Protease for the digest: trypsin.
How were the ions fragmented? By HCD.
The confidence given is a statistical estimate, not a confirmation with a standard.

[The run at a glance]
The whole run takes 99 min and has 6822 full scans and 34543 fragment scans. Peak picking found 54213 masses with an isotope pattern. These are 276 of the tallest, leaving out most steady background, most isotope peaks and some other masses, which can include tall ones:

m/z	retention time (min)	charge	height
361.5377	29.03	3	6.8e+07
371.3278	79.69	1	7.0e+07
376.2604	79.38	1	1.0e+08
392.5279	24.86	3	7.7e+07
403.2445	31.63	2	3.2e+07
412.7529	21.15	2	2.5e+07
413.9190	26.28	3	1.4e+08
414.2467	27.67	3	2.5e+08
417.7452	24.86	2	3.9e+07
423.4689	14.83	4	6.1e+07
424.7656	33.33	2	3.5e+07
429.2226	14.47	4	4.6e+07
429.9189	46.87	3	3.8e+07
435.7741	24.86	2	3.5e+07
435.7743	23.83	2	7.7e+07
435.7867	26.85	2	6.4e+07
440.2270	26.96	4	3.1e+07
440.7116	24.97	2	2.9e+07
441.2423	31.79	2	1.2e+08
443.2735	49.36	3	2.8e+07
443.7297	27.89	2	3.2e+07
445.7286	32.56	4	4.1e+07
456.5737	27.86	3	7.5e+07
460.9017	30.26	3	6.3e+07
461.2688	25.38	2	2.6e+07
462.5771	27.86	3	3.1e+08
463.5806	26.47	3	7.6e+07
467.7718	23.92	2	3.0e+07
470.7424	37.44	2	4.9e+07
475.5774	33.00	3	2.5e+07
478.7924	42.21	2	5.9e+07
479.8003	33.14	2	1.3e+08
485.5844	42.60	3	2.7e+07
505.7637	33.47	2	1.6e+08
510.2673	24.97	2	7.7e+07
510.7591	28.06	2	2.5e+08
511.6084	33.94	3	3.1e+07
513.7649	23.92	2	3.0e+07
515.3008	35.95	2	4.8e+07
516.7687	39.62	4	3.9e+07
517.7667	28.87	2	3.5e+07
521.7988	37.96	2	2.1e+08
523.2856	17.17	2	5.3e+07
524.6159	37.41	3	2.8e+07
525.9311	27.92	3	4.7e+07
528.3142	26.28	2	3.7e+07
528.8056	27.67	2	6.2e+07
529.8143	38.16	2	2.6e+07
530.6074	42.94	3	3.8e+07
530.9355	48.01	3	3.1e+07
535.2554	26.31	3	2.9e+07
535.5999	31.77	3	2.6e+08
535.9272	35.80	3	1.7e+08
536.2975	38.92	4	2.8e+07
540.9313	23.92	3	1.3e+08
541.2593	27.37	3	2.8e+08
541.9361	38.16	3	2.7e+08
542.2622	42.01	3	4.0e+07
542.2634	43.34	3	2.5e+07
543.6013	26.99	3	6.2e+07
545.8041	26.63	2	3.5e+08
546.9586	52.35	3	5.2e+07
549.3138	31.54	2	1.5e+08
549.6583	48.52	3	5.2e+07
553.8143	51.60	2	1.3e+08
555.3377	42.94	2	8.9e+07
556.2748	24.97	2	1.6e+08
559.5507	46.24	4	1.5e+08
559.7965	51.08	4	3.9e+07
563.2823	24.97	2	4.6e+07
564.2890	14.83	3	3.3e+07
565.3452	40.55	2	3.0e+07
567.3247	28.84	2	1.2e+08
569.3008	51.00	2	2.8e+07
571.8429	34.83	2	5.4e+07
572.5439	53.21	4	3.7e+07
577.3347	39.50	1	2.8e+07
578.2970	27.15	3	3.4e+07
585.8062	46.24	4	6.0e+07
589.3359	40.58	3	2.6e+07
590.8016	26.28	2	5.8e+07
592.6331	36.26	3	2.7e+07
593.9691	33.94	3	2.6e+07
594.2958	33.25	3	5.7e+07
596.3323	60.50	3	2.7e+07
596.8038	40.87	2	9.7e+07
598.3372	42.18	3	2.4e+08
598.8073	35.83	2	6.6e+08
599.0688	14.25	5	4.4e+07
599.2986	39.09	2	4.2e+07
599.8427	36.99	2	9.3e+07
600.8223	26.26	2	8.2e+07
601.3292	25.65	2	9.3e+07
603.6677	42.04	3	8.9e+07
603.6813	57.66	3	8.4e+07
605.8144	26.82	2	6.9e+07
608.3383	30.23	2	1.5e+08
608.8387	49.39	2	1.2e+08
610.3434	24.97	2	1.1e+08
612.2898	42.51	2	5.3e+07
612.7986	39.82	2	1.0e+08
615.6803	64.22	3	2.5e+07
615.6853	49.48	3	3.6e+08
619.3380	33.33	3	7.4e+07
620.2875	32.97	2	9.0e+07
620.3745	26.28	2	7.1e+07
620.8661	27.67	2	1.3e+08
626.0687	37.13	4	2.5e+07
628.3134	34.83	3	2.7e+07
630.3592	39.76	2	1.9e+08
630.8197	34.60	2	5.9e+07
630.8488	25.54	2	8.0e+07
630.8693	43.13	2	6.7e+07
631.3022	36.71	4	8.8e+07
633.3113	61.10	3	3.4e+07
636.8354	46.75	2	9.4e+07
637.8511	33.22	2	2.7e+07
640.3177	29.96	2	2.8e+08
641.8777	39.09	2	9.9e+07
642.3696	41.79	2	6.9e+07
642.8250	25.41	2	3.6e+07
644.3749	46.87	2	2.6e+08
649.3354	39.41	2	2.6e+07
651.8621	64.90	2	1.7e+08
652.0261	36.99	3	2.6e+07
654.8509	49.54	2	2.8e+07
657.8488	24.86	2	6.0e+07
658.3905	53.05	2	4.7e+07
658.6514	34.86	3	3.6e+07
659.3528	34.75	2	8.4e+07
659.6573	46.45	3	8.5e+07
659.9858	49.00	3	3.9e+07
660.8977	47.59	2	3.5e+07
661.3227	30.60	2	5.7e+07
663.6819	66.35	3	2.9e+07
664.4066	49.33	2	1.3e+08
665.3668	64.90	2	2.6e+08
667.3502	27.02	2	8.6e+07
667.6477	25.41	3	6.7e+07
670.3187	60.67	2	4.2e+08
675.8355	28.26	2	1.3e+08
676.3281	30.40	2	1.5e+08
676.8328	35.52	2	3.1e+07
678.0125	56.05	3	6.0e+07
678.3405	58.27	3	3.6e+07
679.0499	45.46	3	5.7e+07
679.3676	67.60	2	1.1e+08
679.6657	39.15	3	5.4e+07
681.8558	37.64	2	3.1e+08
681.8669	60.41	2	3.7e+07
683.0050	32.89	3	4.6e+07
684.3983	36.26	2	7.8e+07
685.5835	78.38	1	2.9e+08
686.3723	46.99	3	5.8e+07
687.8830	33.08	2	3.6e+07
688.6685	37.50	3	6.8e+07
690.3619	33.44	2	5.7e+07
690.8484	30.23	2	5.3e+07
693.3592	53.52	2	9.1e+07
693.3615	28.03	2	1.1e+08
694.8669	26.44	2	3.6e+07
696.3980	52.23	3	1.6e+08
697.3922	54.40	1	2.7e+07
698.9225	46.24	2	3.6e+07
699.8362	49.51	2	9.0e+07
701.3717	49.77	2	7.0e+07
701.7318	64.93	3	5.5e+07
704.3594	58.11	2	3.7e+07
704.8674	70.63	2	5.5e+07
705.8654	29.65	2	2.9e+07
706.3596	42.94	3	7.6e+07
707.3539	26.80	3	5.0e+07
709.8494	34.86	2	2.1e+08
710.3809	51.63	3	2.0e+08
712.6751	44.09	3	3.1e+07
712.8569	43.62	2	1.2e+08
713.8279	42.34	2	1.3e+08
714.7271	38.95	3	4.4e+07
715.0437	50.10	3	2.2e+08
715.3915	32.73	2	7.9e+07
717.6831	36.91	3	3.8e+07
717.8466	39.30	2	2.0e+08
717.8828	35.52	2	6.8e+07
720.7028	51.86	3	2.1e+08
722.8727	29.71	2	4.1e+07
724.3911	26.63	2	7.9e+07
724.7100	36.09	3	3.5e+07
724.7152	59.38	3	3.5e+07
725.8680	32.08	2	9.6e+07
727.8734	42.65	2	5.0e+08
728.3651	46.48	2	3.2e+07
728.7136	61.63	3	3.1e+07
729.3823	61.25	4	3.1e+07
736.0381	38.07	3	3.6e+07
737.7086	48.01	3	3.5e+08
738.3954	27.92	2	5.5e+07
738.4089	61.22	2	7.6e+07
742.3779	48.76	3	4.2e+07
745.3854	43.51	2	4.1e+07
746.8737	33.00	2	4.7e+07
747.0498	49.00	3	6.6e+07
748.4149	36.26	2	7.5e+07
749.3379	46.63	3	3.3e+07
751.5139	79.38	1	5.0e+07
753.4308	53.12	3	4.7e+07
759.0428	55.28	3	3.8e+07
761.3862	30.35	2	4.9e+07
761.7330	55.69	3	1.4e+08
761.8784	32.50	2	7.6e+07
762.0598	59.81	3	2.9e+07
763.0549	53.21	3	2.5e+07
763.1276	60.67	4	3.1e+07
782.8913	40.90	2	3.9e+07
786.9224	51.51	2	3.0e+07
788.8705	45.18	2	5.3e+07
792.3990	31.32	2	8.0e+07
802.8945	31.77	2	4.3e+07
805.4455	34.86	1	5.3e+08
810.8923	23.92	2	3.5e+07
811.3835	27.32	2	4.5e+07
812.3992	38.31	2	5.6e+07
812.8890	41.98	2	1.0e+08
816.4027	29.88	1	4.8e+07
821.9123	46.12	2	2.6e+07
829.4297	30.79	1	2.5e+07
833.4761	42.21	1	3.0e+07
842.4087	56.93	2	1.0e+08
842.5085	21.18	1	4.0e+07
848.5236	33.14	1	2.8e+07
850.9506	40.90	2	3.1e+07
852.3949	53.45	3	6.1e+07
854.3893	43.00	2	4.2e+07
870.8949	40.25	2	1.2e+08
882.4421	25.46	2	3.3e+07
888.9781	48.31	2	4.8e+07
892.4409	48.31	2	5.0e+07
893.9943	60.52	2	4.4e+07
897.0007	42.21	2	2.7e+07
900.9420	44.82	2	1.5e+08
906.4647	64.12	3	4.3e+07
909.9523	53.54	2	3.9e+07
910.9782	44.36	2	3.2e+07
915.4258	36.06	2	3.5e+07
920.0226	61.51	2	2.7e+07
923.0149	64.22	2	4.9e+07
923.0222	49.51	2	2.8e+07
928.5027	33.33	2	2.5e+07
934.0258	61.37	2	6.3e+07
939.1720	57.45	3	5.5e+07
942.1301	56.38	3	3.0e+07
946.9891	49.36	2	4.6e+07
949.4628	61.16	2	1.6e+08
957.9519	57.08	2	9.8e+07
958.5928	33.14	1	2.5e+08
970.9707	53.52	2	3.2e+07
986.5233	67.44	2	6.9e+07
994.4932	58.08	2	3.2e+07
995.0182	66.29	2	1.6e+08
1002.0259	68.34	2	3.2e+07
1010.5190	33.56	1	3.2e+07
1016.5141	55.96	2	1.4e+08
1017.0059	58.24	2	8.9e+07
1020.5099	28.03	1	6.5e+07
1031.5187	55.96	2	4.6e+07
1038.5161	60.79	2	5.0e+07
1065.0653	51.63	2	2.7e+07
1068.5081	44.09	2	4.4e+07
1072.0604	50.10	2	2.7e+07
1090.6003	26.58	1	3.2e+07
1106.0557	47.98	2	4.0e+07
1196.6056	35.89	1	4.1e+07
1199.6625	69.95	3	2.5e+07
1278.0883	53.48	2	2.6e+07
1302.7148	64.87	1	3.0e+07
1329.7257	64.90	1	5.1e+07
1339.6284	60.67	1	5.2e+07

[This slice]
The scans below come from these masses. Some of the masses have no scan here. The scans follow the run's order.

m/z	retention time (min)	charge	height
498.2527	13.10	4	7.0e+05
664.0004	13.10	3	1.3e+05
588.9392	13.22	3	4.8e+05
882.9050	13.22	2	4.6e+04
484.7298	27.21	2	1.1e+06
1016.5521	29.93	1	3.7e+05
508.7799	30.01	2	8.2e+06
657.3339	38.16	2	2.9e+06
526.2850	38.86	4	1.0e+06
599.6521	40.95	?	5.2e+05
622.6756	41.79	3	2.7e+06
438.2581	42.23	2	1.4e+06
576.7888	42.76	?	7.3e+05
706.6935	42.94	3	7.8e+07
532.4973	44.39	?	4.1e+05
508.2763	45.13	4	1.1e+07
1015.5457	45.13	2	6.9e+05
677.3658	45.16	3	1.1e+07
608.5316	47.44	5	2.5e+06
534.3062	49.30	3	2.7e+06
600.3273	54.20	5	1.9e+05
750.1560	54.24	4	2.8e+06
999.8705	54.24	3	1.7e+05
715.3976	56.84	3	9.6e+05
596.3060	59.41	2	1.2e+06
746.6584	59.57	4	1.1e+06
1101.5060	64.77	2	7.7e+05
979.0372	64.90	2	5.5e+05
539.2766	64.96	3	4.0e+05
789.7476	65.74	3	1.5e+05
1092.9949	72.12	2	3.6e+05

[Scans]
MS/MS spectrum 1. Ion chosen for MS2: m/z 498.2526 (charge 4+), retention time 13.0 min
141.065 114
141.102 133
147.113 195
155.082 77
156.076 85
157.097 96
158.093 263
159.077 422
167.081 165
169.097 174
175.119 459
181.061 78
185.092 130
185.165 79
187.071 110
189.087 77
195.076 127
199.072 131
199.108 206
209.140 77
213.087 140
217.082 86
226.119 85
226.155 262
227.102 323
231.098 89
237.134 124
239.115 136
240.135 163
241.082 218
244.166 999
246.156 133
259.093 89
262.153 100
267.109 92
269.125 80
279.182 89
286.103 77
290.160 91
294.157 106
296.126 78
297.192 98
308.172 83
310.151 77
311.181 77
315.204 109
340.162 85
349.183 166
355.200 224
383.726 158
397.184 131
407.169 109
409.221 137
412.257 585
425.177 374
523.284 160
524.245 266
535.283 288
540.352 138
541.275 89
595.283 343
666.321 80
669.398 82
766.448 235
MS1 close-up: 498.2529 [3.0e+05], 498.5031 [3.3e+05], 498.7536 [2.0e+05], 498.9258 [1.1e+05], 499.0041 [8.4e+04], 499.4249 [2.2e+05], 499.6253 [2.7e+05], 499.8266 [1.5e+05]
Ions assigned: y1 +K (147.11), y2 +P (244.17), y3 +A (315.20), y4 +P (412.26), y5 +K (540.35), y6 +E (669.40), y7 +P (766.45), y7^2+ (383.73), b2 +SA (159.08), y2-H2O (226.16), y3-H2O (297.19), b2-H2O (141.07), int HVA (308.17), int ATH (310.15), int PEK (355.20), int ATHV (409.22), int DATH (425.18)
Proposed peptide: SADATHVAPSESAPEKPAPK 0.90

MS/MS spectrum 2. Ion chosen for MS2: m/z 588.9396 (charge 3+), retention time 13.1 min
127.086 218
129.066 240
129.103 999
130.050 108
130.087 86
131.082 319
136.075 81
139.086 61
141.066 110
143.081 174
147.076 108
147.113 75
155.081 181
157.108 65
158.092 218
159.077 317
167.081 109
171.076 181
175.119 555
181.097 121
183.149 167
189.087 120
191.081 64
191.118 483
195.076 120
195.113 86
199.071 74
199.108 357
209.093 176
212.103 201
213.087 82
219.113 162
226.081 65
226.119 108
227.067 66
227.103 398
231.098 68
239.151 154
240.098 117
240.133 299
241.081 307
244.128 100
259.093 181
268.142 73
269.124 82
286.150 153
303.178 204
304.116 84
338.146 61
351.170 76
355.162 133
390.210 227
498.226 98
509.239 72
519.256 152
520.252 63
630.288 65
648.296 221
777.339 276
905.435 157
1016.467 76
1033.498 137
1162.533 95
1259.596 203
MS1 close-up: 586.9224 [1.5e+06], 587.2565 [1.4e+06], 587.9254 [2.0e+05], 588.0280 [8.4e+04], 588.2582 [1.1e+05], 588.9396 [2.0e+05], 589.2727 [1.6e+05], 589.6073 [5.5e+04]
Ions assigned: y1 +R (175.12), y2 +Q (303.18), y3 +S (390.21), y4 +E (519.26), y5 +E (648.30), y6 +E (777.34), y7 +K (905.44), y8 +Q (1033.50), y9 +E (1162.53), y10 +P (1259.60), b2 +FA (219.11), y1-H2O (157.11), y1-NH3 (158.09), y2-NH3 (286.15), y8-NH3 (1016.47), a2 (191.12), int PEQ (355.16)
Proposed peptide: FASAEPEQKEEESQR 0.99

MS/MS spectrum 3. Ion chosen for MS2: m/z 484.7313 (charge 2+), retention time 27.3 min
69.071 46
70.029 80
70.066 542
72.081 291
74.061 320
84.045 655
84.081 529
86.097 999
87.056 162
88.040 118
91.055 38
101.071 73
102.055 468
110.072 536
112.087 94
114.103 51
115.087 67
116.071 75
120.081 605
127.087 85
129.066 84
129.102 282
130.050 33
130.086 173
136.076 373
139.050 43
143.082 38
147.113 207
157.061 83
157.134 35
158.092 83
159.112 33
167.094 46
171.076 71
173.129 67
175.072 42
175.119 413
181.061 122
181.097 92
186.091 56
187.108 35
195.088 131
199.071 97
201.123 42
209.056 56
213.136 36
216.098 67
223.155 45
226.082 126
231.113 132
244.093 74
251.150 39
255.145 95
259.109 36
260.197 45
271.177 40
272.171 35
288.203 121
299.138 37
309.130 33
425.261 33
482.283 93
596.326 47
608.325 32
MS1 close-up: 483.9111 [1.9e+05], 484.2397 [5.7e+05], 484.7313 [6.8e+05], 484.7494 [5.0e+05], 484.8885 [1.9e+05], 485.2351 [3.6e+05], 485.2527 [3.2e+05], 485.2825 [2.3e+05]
Ions assigned: y1 +R (175.12), y2 +I (288.20), y3 +H (425.26), y4 +G (482.28), y5 +N (596.33), b2 +EN (244.09), y1-NH3 (158.09), y2-NH3 (271.18), b2-H2O (226.08), a1 (102.06), a2 (216.10), int NGH (309.13), Imm-E-H2O (84.05), Imm-L/I (86.10), Imm-N (87.06), Imm-H (110.07), Imm-R-NH3 (112.09)
Proposed peptide: ENENGHIR 0.90

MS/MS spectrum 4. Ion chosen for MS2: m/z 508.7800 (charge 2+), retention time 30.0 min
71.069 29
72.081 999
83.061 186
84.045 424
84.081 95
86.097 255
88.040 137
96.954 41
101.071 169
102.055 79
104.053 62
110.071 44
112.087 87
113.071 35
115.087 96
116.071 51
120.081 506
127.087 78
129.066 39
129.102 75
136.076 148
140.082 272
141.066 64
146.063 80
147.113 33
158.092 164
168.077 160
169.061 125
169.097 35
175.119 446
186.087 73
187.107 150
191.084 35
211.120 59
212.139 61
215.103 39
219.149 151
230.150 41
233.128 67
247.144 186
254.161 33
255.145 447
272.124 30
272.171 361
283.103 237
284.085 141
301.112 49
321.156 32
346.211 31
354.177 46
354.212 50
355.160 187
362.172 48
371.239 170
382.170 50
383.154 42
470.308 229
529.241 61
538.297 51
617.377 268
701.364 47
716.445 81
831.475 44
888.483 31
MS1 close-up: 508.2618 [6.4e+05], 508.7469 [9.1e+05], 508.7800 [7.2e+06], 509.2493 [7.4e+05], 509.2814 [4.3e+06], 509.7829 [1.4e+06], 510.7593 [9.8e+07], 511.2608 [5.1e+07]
Ions assigned: y1 +R (175.12), y2 +P (272.17), y3 +V (371.24), y4 +V (470.31), y5 +F (617.38), y6 +V (716.45), y7 +D (831.48), b2 +QG (186.09), b3 +D (301.11), y2-H2O (254.16), y2-NH3 (255.15), y3-NH3 (354.21), b2-H2O (168.08), b2-NH3 (169.06), b3-H2O (283.10), b3-NH3 (284.09), b4-H2O (382.17), b4-NH3 (383.15), b5-H2O (529.24), a1 (101.07), a2 (158.09), int DV-CO (187.11), int DV (215.10), int VF-CO (219.15), int VF (247.14), int GDV (272.12), int VFV (346.21), int DVF (362.17), Imm-V (72.08), Imm-Q-NH3 (84.05), Imm-D (88.04), Imm-R-NH3 (112.09), Imm-F (120.08)
Proposed peptide: QGDVFVVPR 0.99

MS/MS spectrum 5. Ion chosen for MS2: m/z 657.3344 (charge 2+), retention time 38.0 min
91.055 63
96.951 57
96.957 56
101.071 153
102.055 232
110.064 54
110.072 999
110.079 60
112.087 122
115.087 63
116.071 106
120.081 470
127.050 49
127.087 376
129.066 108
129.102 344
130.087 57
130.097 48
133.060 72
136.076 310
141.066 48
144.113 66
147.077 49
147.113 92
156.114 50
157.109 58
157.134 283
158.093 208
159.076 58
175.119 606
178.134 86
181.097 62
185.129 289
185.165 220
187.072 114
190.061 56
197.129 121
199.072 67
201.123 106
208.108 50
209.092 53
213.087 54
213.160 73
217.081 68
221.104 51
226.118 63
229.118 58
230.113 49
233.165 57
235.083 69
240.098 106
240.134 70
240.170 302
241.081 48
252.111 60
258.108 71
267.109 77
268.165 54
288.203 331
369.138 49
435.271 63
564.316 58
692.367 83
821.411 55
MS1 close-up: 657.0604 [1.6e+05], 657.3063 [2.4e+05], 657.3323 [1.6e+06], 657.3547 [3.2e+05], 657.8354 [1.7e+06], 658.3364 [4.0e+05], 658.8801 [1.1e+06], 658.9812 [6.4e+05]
Ions assigned: y1 +R (175.12), y2 +L (288.20), y3 +F (435.27), y4 +E (564.32), y5 +Q (692.37), y6 +E (821.41), b2 +LA (185.13), y1-H2O (157.11), y1-NH3 (158.09), a2 (157.13), int AG (129.07), int EQ-CO (230.11), int EQ-H2O (240.10), int NH (252.11), int EQ (258.11), int HE (267.11), Imm-Q (101.07), Imm-E (102.06), Imm-H (110.07), Imm-R-NH3 (112.09), Imm-F (120.08)
Proposed peptide: LAGNHEQEFLR 0.99

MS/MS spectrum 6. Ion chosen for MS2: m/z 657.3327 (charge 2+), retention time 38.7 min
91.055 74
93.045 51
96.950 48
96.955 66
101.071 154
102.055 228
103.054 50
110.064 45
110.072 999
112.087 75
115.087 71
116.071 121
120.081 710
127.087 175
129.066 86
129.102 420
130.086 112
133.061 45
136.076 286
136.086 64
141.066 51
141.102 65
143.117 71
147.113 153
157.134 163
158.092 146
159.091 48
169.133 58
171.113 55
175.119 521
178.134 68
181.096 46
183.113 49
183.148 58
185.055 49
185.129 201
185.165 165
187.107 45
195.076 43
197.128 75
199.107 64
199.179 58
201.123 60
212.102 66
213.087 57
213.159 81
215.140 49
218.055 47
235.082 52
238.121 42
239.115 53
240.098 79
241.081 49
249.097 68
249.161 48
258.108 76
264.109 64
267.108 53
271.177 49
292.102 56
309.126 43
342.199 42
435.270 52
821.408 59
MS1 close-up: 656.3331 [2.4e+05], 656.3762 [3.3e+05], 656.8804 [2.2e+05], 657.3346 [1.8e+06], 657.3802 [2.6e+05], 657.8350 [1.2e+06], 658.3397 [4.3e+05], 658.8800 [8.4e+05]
Ions assigned: y1 +R (175.12), y3 +FL (435.27), y6 +EQE (821.41), b2 +LA (185.13), y1-NH3 (158.09), y2-NH3 (271.18), b5-H2O^2+ (238.12), a2 (157.13), Imm-Q (101.07), Imm-E (102.06), Imm-H (110.07), Imm-R-NH3 (112.09), Imm-F (120.08)
Proposed peptide: LAGNHEQEFLR 0.35; or anything else 0.65

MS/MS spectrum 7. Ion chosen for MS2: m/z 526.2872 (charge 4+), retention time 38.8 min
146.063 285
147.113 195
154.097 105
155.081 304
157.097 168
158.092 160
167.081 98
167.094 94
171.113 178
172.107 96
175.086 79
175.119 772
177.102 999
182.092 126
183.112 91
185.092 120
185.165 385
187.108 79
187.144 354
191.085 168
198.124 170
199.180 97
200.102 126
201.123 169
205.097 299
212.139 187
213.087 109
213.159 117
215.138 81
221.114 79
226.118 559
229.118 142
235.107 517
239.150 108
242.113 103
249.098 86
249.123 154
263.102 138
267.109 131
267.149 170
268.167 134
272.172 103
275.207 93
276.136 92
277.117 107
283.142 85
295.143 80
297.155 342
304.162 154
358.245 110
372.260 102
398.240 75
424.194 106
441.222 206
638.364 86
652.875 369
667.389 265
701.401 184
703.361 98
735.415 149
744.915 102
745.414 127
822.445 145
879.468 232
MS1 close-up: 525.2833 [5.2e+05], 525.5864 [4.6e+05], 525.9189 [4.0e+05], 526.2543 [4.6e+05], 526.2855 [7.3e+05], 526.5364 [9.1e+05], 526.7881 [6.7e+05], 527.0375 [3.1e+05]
Ions assigned: y1 +R (175.12), y2 +E (304.16), y3 +H (441.22), y3^2+ (221.11), y5 +LL (667.39), y7 +PD (879.47), y11^2+ (652.88), y12^2+ +P (701.40), y13^2+ +S (744.92), y1-NH3 (158.09), y3-NH3 (424.19), b16-H2O^2+ (822.45), a2 (191.09), int SPG (242.11), int PGL (268.17), int PQA (297.16), y13^2+ 13C (745.41)
Proposed peptide: MSPQAVSPGLVRPDLLHER 0.90

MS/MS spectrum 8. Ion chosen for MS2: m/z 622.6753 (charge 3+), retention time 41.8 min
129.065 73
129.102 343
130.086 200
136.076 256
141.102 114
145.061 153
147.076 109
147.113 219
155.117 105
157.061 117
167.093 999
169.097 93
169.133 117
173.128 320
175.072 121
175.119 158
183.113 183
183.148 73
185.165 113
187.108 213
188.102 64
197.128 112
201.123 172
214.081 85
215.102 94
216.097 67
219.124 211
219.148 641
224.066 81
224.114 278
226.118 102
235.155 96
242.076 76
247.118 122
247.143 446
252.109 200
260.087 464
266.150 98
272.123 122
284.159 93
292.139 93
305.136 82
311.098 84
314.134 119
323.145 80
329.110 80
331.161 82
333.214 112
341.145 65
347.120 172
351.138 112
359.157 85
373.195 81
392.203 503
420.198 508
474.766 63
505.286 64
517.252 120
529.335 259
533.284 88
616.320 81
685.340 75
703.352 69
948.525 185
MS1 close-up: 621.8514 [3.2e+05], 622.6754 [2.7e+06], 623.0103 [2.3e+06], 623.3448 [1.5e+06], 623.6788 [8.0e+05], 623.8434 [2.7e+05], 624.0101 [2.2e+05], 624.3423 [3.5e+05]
Ions assigned: y1 +K (147.11), y3 +SV (333.21), y5 +PV (529.34), y9 (948.53), y9^2+ (474.77), b2 +LS (201.12), y1-H2O (129.10), y1-NH3 (130.09), b2-H2O (183.11), a2 (173.13)
Proposed peptide: LSSGDVFVIPAGH(+57.02)PVSVK 0.35; or anything else 0.65

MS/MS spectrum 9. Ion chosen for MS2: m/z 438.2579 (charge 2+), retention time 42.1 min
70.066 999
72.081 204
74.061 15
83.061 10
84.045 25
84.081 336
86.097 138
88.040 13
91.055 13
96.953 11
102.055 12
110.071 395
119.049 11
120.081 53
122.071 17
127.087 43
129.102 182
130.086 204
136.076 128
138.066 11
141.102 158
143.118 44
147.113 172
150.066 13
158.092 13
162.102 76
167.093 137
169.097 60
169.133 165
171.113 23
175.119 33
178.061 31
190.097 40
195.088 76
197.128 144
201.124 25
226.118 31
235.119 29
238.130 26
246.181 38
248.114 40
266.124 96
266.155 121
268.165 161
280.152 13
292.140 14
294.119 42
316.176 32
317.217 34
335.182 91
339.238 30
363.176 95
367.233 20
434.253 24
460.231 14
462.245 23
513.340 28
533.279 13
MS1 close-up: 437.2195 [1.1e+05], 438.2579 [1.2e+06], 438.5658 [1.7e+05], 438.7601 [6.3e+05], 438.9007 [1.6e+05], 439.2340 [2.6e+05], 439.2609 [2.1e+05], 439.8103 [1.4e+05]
Ions assigned: y1 +K (147.11), y2 +V (246.18), y3 +A (317.22), y5 +PV (513.34), b2 +PA (169.10), b3 +G (226.12), b4 +H (363.18), b5 +P (460.23), b6^2+ +V (280.15), y1-H2O (129.10), y1-NH3 (130.09), a2 (141.10), a4 (335.18), int VA-CO (143.12), int GH-CO (167.09), int PV-CO (169.13), int VA (171.11), int GH (195.09), int PV (197.13), int HP (235.12), int AGH (266.12), int PVA (268.17), int GHP (292.14), int PVAV (367.23), Imm-P (70.07), Imm-V (72.08), Imm-K-NH3 (84.08), Imm-H (110.07)
Proposed peptide: PAGHPVAVK 0.99

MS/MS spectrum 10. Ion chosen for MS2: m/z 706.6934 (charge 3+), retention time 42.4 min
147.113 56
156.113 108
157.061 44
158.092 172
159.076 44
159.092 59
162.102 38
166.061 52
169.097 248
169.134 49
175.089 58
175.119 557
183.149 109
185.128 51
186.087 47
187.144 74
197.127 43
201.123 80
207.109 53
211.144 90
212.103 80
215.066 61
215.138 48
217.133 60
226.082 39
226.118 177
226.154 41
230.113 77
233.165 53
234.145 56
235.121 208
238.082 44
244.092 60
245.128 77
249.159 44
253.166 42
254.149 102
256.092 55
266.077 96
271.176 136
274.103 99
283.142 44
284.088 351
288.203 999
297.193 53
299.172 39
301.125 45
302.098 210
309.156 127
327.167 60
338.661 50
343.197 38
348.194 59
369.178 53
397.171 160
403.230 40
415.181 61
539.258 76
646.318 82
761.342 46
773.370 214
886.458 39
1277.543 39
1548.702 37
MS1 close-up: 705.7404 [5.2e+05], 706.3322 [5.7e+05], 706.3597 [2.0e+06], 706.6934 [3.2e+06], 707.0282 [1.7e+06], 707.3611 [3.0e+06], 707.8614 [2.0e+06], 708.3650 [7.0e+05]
Ions assigned: y1 +R (175.12), y4 +YNS (539.26), y5^2+ +H (338.66), y6 +P (773.37), y7 +L (886.46), y1-NH3 (158.09), y2-NH3 (245.13)
Proposed peptide: NYVEINEGSLLLPHYNSR 0.65; or anything else 0.35

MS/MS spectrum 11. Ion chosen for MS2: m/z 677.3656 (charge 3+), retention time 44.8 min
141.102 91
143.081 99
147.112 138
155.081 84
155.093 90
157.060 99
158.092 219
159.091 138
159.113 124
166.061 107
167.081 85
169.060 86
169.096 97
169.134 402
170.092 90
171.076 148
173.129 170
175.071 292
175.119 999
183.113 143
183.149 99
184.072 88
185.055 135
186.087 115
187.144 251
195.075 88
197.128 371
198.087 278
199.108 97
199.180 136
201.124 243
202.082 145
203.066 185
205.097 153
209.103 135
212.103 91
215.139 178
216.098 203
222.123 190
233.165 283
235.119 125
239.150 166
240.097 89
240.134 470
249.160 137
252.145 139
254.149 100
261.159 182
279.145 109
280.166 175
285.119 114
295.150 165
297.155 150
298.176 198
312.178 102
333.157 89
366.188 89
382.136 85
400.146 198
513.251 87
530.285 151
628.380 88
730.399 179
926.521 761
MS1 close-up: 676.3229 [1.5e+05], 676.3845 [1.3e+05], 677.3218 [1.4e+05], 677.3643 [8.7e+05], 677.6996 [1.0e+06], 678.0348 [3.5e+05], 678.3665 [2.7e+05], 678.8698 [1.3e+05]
Ions assigned: y1 +R (175.12), y2 +H (312.18), y4 +FA (530.29), y6 +TV (730.40), y8 +PV (926.52), b2 +DS (203.07), y1-NH3 (158.09), y2-NH3 (295.15), y3-NH3 (366.19), y4-NH3 (513.25), b2-H2O (185.06), b4-H2O (400.15), a2 (175.07), int PVT-H2O (280.17), int PVT (298.18), int FGQ (333.16)
Proposed peptide: DSNTLLFGQKPVTVFAHR 0.90

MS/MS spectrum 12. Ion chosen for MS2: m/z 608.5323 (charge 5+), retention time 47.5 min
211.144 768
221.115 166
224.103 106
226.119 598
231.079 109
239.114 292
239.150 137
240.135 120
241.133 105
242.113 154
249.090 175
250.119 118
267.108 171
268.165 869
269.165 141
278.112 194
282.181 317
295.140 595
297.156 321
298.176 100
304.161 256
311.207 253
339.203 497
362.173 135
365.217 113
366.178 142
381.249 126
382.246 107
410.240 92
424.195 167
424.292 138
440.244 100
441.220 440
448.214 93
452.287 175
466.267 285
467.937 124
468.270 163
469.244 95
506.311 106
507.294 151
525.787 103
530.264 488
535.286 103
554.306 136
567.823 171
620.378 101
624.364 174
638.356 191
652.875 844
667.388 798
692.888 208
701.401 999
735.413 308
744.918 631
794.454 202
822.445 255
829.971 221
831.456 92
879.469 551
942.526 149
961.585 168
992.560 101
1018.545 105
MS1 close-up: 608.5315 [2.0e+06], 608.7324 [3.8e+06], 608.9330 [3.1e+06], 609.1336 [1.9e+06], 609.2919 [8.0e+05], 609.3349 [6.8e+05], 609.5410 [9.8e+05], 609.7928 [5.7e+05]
Ions assigned: none
Proposed peptide: no peptide assigned

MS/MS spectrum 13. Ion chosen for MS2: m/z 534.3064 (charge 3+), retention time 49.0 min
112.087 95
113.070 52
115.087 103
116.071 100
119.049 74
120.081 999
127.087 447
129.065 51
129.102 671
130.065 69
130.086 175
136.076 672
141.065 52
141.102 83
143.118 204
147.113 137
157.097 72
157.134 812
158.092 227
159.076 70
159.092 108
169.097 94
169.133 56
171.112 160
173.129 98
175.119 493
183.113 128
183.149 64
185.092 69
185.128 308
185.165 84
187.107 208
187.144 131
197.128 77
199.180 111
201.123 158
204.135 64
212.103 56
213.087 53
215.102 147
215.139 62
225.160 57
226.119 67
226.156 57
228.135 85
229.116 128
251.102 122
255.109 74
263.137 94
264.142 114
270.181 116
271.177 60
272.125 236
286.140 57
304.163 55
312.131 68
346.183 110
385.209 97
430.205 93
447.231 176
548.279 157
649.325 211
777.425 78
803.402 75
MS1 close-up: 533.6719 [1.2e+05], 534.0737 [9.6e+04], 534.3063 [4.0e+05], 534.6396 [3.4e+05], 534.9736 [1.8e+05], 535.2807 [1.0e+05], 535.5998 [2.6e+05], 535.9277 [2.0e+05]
Ions assigned: y1 +R (175.12), y3 +GN (346.18), y4 +T (447.23), y5 +T (548.28), y6 +T (649.33), b2 +AL (185.13), y1-NH3 (158.09), y4-NH3 (430.21), a2 (157.13), int VGL (270.18), int DVG (272.13), int LDVG (385.21), Imm-R-NH3 (112.09)
Proposed peptide: ALLDVGLIRTTTGNR with an M+1 precursor 0.75; or anything else 0.25

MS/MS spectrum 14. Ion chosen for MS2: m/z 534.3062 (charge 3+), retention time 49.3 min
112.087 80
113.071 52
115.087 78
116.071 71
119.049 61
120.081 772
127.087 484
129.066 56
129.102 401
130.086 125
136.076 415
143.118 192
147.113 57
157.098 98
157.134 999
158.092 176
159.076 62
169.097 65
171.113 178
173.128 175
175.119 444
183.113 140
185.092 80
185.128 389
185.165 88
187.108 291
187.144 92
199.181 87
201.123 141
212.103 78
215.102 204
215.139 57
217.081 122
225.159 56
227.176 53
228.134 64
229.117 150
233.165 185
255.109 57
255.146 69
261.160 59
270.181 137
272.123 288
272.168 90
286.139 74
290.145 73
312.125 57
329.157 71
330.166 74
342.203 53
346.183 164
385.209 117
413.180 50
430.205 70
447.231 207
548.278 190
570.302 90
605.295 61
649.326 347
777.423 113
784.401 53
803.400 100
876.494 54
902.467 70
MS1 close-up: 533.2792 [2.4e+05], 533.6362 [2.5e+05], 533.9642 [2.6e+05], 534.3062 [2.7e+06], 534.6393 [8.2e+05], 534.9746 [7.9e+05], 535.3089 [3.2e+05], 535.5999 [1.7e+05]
Ions assigned: y1 +R (175.12), y3 +GN (346.18), y4 +T (447.23), y5 +T (548.28), y6 +T (649.33), b2 +AL (185.13), y1-NH3 (158.09), y3-NH3 (329.16), y4-NH3 (430.21), a2 (157.13), int VGL (270.18), int DVG (272.12), int LLD (342.20), int LDVG (385.21), Imm-R-NH3 (112.09)
Proposed peptide: ALLDVGLIRTTTGNR with an M+1 precursor 0.80; or anything else 0.20

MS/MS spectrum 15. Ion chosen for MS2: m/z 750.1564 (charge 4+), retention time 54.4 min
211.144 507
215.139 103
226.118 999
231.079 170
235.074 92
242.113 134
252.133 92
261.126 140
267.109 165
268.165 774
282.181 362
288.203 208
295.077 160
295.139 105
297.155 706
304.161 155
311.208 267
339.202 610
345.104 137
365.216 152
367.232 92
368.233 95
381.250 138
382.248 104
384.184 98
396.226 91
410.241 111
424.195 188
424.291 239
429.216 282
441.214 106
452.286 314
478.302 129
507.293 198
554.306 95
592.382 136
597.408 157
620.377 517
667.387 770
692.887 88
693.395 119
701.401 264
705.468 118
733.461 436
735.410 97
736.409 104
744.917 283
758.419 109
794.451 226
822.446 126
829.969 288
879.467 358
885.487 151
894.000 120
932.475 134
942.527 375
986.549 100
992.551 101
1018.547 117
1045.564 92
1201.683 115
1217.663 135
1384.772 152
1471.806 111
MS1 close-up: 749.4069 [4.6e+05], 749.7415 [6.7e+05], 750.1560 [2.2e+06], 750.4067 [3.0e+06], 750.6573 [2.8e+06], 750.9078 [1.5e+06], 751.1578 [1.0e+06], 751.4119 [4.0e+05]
Against scan 7, this peptide measures about 895.48 Da heavier. Recurring here: that scan's y2, y5, y7, y12^2+ and y13^2+.
Ions assigned: y2 +ER (304.16), y4 +LH (554.31), y5 +L (667.39), y7 +PD (879.47), y12^2+ (701.40), y13^2+ +S (744.92), y14^2+ +V (794.45), y15^2+ +A (829.97), y16^2+ +Q (894.00), y17^2+ +P (942.53), b2 +LP (211.14), b4 +LG (381.25), b5 +A (452.29), b7 +PA (620.38), b8 +L (733.46), y3-NH3 (424.20), y8-NH3 (1018.55), y12-NH3 (1384.77), y12-NH3^2+ (692.89), y13-NH3 (1471.81), y13-NH3^2+ (736.41), y16-NH3^2+ (885.49), a5 (424.29), a7 (592.38), a8 (705.47), int PQ (226.12), int M(+15.99)S (235.07), int SPG (242.11), int LM(+15.99) (261.13), int HE (267.11), int PLG (268.17), int PAL (282.18), int M(+15.99)M(+15.99) (295.08), int PQA (297.16), int PLGA (339.20), int PGLV (367.23), int SPQA (384.18), int PQAV (396.23), int PALM(+15.99) (429.22), int PLGAPA (507.29), y12-NH3^2+ 13C (693.40)
Proposed peptide: LPLGAPALM(+15.99)M(+15.99)SPQAVSPGLVRPDLLHER 0.99

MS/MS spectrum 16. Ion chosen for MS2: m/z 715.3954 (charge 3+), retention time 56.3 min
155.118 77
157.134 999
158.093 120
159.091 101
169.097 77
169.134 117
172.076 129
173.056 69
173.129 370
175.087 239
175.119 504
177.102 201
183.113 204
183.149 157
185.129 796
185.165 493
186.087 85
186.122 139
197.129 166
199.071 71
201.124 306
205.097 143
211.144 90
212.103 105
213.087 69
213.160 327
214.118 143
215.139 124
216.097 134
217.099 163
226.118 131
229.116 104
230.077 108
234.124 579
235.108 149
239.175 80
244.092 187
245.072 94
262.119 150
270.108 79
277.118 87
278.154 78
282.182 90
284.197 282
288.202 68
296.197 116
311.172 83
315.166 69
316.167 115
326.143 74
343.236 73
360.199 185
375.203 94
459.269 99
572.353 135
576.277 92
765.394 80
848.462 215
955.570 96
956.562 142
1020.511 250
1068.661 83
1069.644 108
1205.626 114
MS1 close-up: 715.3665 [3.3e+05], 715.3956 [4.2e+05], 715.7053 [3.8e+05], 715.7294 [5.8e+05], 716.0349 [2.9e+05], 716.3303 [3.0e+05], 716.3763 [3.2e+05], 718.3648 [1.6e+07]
Ions assigned: y1 +R (175.12), y3 +GQ (360.20), y4 +V (459.27), y5 +L (572.35), y7 +FE (848.46), y9 +GD (1020.51), y11 +GK (1205.63), b2 +AI (185.13), b3 +V (284.20), y1-NH3 (158.09), y14-H2O^2+ (765.39), a2 (157.13), int TVN (315.17)
Proposed peptide: AIVIVTVNEGKGDFELVGQR 0.90

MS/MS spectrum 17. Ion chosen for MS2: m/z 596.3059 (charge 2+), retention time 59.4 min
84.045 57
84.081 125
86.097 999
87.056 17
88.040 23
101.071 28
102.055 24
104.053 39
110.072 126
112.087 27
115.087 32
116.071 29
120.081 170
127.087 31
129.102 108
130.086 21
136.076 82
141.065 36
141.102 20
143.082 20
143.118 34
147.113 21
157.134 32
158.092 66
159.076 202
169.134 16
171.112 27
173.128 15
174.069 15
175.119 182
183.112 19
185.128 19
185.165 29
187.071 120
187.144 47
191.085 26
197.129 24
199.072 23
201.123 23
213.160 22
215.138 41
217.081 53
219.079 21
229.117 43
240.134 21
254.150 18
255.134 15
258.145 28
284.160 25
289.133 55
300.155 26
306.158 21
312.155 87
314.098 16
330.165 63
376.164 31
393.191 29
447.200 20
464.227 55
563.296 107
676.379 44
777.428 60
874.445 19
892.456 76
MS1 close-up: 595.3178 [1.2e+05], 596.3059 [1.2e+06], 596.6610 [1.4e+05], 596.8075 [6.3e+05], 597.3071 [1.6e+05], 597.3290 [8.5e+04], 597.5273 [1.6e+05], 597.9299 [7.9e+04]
Ions assigned: y1 +R (175.12), y2 +M (306.16), y3 +S (393.19), y4 +A (464.23), y5 +V (563.30), y6 +I (676.38), y7 +T (777.43), y8 +D (892.46), b2 +DA (187.07), b3 +I (300.16), y1-NH3 (158.09), y2-NH3 (289.13), y3-NH3 (376.16), y4-NH3 (447.20), y8-H2O (874.45), a1 (88.04), a2 (159.08), int VA-CO (143.12), int AI-CO (157.13), int VA (171.11), int AI (185.13), int IV-CO (185.17), int TI-CO (187.14), int SM-CO (191.09), int TI-H2O (197.13), int DT-H2O (199.07), int ID-CO (201.12), int IV (213.16), int TI (215.14), int DT (217.08), int SM (219.08), int ID (229.12), int VAS-H2O (240.13), int VAS (258.15), int IDT-H2O (312.16), int IDT (330.17), Imm-L/I (86.10), Imm-M (104.05), Imm-R-NH3 (112.09)
Proposed peptide: DAIDTIVASMR 0.99

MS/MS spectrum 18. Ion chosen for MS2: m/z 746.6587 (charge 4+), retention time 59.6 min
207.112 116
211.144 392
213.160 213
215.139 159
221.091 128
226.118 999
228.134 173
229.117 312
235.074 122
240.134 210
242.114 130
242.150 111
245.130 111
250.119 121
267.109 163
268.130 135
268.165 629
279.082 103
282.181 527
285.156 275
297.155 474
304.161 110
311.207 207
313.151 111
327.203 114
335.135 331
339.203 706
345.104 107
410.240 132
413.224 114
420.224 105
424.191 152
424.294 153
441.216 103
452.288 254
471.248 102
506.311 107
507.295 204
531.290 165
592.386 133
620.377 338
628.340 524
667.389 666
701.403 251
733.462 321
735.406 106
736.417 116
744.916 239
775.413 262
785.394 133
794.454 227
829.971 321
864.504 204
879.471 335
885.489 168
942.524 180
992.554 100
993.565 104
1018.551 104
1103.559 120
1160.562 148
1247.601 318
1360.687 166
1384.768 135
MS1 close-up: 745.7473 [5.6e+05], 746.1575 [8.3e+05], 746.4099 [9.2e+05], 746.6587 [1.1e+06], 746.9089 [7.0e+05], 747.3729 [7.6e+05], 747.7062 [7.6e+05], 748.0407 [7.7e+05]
Ions assigned: y2 +ER (304.16), y3 +H (441.22), y5 +LL (667.39), y7 +PD (879.47), y12^2+ (701.40), y13^2+ +S (744.92), y14^2+ +V (794.45), y15^2+ +A (829.97), y17^2+ +PQ (942.52), b2 +LP (211.14), b5 +LGA (452.29), b7 +PA (620.38), b8 +L (733.46), b9 +M (864.50), y3-NH3 (424.19), y8-NH3 (1018.55), y12-NH3 (1384.77), y16-NH3^2+ (885.49), a5 (424.29), a7 (592.39), int GAP (226.12), int APA (240.13), int SPG (242.11), int LGA (242.15), int PLG (268.17), int PAL (282.18), int PQA (297.16), int SPQ (313.15), int PLGA (339.20), int PALM (413.22), int PLGAPA (507.30)
Proposed peptide: LPLGAPALMM(+15.99)SPQAVSPGLVRPDLLHER with an M+2 precursor 0.80; or LPLGAPALM(+15.99)MSPQAVSPGLVRPDLLHER with an M+2 precursor 0.15
The fragments leave the site open.

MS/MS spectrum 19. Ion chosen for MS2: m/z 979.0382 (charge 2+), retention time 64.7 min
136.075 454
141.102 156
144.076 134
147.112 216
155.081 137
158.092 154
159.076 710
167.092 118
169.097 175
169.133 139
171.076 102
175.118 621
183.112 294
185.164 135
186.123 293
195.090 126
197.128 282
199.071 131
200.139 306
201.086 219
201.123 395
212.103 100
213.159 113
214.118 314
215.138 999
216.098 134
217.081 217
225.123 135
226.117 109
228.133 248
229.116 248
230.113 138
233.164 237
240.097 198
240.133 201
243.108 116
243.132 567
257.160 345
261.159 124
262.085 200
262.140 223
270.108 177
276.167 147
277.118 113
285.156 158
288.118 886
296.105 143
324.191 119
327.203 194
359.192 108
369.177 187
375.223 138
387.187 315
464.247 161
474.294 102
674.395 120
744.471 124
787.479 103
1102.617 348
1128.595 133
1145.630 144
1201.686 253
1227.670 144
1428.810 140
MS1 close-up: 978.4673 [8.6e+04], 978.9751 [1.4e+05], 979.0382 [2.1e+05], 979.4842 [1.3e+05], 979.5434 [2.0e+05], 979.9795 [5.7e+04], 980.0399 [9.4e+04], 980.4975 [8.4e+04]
Ions assigned: y1 +R (175.12), y2 +T (276.17), y6 (674.40), y7 +L (787.48), y10 +TQE (1145.63), b2 +SA (159.08), b3 +E (288.12), b4 +V (387.19), y1-NH3 (158.09), y10-NH3 (1128.60), y11-NH3 (1227.67), b3-H2O (270.11), b4-H2O (369.18), a4 (359.19), int LGG (228.13), int VNL (327.20)
Proposed peptide: SAEVVNLVTQELGGK(+43.01)ITR 0.30; or anything else 0.70

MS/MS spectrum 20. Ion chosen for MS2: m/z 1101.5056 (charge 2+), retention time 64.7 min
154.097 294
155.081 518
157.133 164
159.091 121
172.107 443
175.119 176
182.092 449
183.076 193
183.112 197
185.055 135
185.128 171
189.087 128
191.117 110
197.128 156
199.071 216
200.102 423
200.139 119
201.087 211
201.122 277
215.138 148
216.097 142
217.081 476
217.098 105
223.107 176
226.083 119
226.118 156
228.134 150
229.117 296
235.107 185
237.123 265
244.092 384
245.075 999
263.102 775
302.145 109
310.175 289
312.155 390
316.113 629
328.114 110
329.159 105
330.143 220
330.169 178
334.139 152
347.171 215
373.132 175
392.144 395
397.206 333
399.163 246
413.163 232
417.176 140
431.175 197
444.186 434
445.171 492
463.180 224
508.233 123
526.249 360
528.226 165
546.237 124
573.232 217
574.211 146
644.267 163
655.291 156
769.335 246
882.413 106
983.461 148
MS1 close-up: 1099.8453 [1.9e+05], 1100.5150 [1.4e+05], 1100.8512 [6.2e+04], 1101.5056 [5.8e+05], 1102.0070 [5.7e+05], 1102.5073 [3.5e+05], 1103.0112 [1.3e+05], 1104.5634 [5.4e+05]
Ions assigned: y2 +YK (310.18), y3 +S (397.21), y4 +E (526.25), y5 +E (655.29), y6 +N (769.34), y7 +L (882.41), y8 +T (983.46), b2 +QA (200.10), b3 +F (347.17), b2-H2O (182.09), b2-NH3 (183.08), b3-H2O (329.16), b3-NH3 (330.14), b4-H2O (444.19), b4-NH3 (445.17), b5-H2O (573.23), b5-NH3 (574.21), b6-H2O (644.27), a2 (172.11), int DEA (316.11), int AFD (334.14), int NEE (373.13), int FDE (392.14), int AFDE (463.18)
Proposed peptide: QAFDEAISELDTLNEESYK 0.99

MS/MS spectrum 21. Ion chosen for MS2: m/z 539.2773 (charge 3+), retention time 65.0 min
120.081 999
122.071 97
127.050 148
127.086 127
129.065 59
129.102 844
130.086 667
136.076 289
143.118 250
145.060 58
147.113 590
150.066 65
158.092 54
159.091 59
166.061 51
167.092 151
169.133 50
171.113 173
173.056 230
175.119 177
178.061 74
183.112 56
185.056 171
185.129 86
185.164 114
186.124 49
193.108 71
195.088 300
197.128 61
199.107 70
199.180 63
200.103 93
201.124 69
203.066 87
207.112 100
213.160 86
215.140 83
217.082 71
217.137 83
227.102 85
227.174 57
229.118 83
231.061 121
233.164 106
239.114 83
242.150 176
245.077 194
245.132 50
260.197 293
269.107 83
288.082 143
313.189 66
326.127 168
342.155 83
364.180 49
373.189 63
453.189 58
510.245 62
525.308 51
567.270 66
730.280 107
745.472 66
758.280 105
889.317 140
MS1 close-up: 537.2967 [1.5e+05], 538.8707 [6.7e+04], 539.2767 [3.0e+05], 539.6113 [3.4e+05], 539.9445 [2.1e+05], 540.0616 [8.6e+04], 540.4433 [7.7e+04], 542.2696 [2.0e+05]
Ions assigned: y1 +K (147.11), y2 +L (260.20), y7 (745.47), b2 +LG (171.11), y1-H2O (129.10), y1-NH3 (130.09), a2 (143.12), int LAG (242.15), int GDD (288.08), int GHM (326.13), int FGH (342.16), int MLAG (373.19), Imm-F (120.08)
Proposed peptide: LGDDEFGHMLAGILK 0.60; or anything else 0.40

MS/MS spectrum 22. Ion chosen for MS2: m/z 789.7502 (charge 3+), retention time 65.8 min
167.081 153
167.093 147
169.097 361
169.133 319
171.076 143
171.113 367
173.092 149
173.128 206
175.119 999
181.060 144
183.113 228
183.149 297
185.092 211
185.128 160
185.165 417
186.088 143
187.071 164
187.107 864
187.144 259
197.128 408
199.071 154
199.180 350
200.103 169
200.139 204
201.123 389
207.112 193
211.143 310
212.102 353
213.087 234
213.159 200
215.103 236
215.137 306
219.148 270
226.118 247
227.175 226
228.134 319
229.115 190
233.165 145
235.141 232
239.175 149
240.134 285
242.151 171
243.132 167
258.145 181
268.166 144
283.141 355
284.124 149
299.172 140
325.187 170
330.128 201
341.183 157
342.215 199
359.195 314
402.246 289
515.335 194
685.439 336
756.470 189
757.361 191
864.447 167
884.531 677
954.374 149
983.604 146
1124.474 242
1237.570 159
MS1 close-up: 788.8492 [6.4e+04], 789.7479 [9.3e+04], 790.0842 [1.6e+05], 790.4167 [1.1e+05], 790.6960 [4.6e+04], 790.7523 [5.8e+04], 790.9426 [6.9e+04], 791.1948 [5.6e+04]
Ions assigned: none
Proposed peptide: unknown

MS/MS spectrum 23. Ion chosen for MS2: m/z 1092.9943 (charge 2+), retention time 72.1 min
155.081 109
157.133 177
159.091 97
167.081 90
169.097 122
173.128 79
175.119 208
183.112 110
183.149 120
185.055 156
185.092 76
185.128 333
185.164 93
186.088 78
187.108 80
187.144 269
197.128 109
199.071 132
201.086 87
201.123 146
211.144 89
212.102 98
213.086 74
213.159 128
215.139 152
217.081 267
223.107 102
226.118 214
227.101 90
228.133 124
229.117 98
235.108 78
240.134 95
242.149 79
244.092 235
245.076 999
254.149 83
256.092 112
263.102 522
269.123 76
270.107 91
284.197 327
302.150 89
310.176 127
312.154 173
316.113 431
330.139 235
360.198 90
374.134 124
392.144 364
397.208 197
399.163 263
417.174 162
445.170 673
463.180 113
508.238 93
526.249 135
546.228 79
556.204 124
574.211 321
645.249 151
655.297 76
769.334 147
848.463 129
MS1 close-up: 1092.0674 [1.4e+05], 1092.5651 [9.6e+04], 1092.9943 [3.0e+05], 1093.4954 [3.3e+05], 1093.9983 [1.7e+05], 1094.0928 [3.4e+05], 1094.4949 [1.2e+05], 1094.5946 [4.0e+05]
Against scan 20, this peptide measures about 17.02 Da lighter. Recurring here: that scan's y2, y3, y4, y5 and y6.
Ions assigned: y2 +YK (310.18), y3 +S (397.21), y4 +E (526.25), y5 +E (655.30), y6 +N (769.33), b3 +(-17.03)-QAF (330.14), b4 +D (445.17), b5 +E (574.21), b6 +A (645.25), y4-H2O (508.24), b5-H2O (556.20), a2 (155.08), a3 (302.15), a4 (417.17), int DEA (316.11), int FDE-H2O (374.13), int FDE (392.14), int AFDE (463.18)
Proposed peptide: (-17.03)-QAFDEAISELDTLNEESYK 0.99

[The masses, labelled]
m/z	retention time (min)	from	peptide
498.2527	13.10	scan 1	SADATHVAPSESAPEKPAPK
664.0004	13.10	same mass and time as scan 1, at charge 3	SADATHVAPSESAPEKPAPK
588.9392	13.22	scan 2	FASAEPEQKEEESQR
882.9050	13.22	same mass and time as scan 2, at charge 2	FASAEPEQKEEESQR
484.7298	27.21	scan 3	ENENGHIR
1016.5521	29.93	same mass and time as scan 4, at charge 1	QGDVFVVPR
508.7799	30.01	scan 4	QGDVFVVPR
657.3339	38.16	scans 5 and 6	LAGNHEQEFLR
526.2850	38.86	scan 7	MSPQAVSPGLVRPDLLHER
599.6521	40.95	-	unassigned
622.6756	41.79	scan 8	LSSGDVFVIPAGH(+57.02)PVSVK (only a guess)
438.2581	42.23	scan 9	PAGHPVAVK
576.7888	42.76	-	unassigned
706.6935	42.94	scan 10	NYVEINEGSLLLPHYNSR (uncertain)
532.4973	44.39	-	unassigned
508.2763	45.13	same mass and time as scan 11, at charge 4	DSNTLLFGQKPVTVFAHR
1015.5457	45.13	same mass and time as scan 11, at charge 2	DSNTLLFGQKPVTVFAHR
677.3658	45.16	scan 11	DSNTLLFGQKPVTVFAHR
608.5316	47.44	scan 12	unassigned
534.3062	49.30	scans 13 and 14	ALLDVGLIRTTTGNR with an M+1 precursor (uncertain)
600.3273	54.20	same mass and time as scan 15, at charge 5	LPLGAPALM(+15.99)M(+15.99)SPQAVSPGLVRPDLLHER
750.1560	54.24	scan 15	LPLGAPALM(+15.99)M(+15.99)SPQAVSPGLVRPDLLHER
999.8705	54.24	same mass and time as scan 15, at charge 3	LPLGAPALM(+15.99)M(+15.99)SPQAVSPGLVRPDLLHER
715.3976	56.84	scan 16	AIVIVTVNEGKGDFELVGQR
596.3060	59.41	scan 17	DAIDTIVASMR
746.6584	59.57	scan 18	LPLGAPALMM(+15.99)SPQAVSPGLVRPDLLHER with an M+2 precursor (site uncertain)
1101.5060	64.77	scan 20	QAFDEAISELDTLNEESYK
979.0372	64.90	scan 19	SAEVVNLVTQELGGK(+43.01)ITR (only a guess)
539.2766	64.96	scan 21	LGDDEFGHMLAGILK (uncertain)
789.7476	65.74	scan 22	unassigned
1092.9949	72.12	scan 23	(-17.03)-QAFDEAISELDTLNEESYK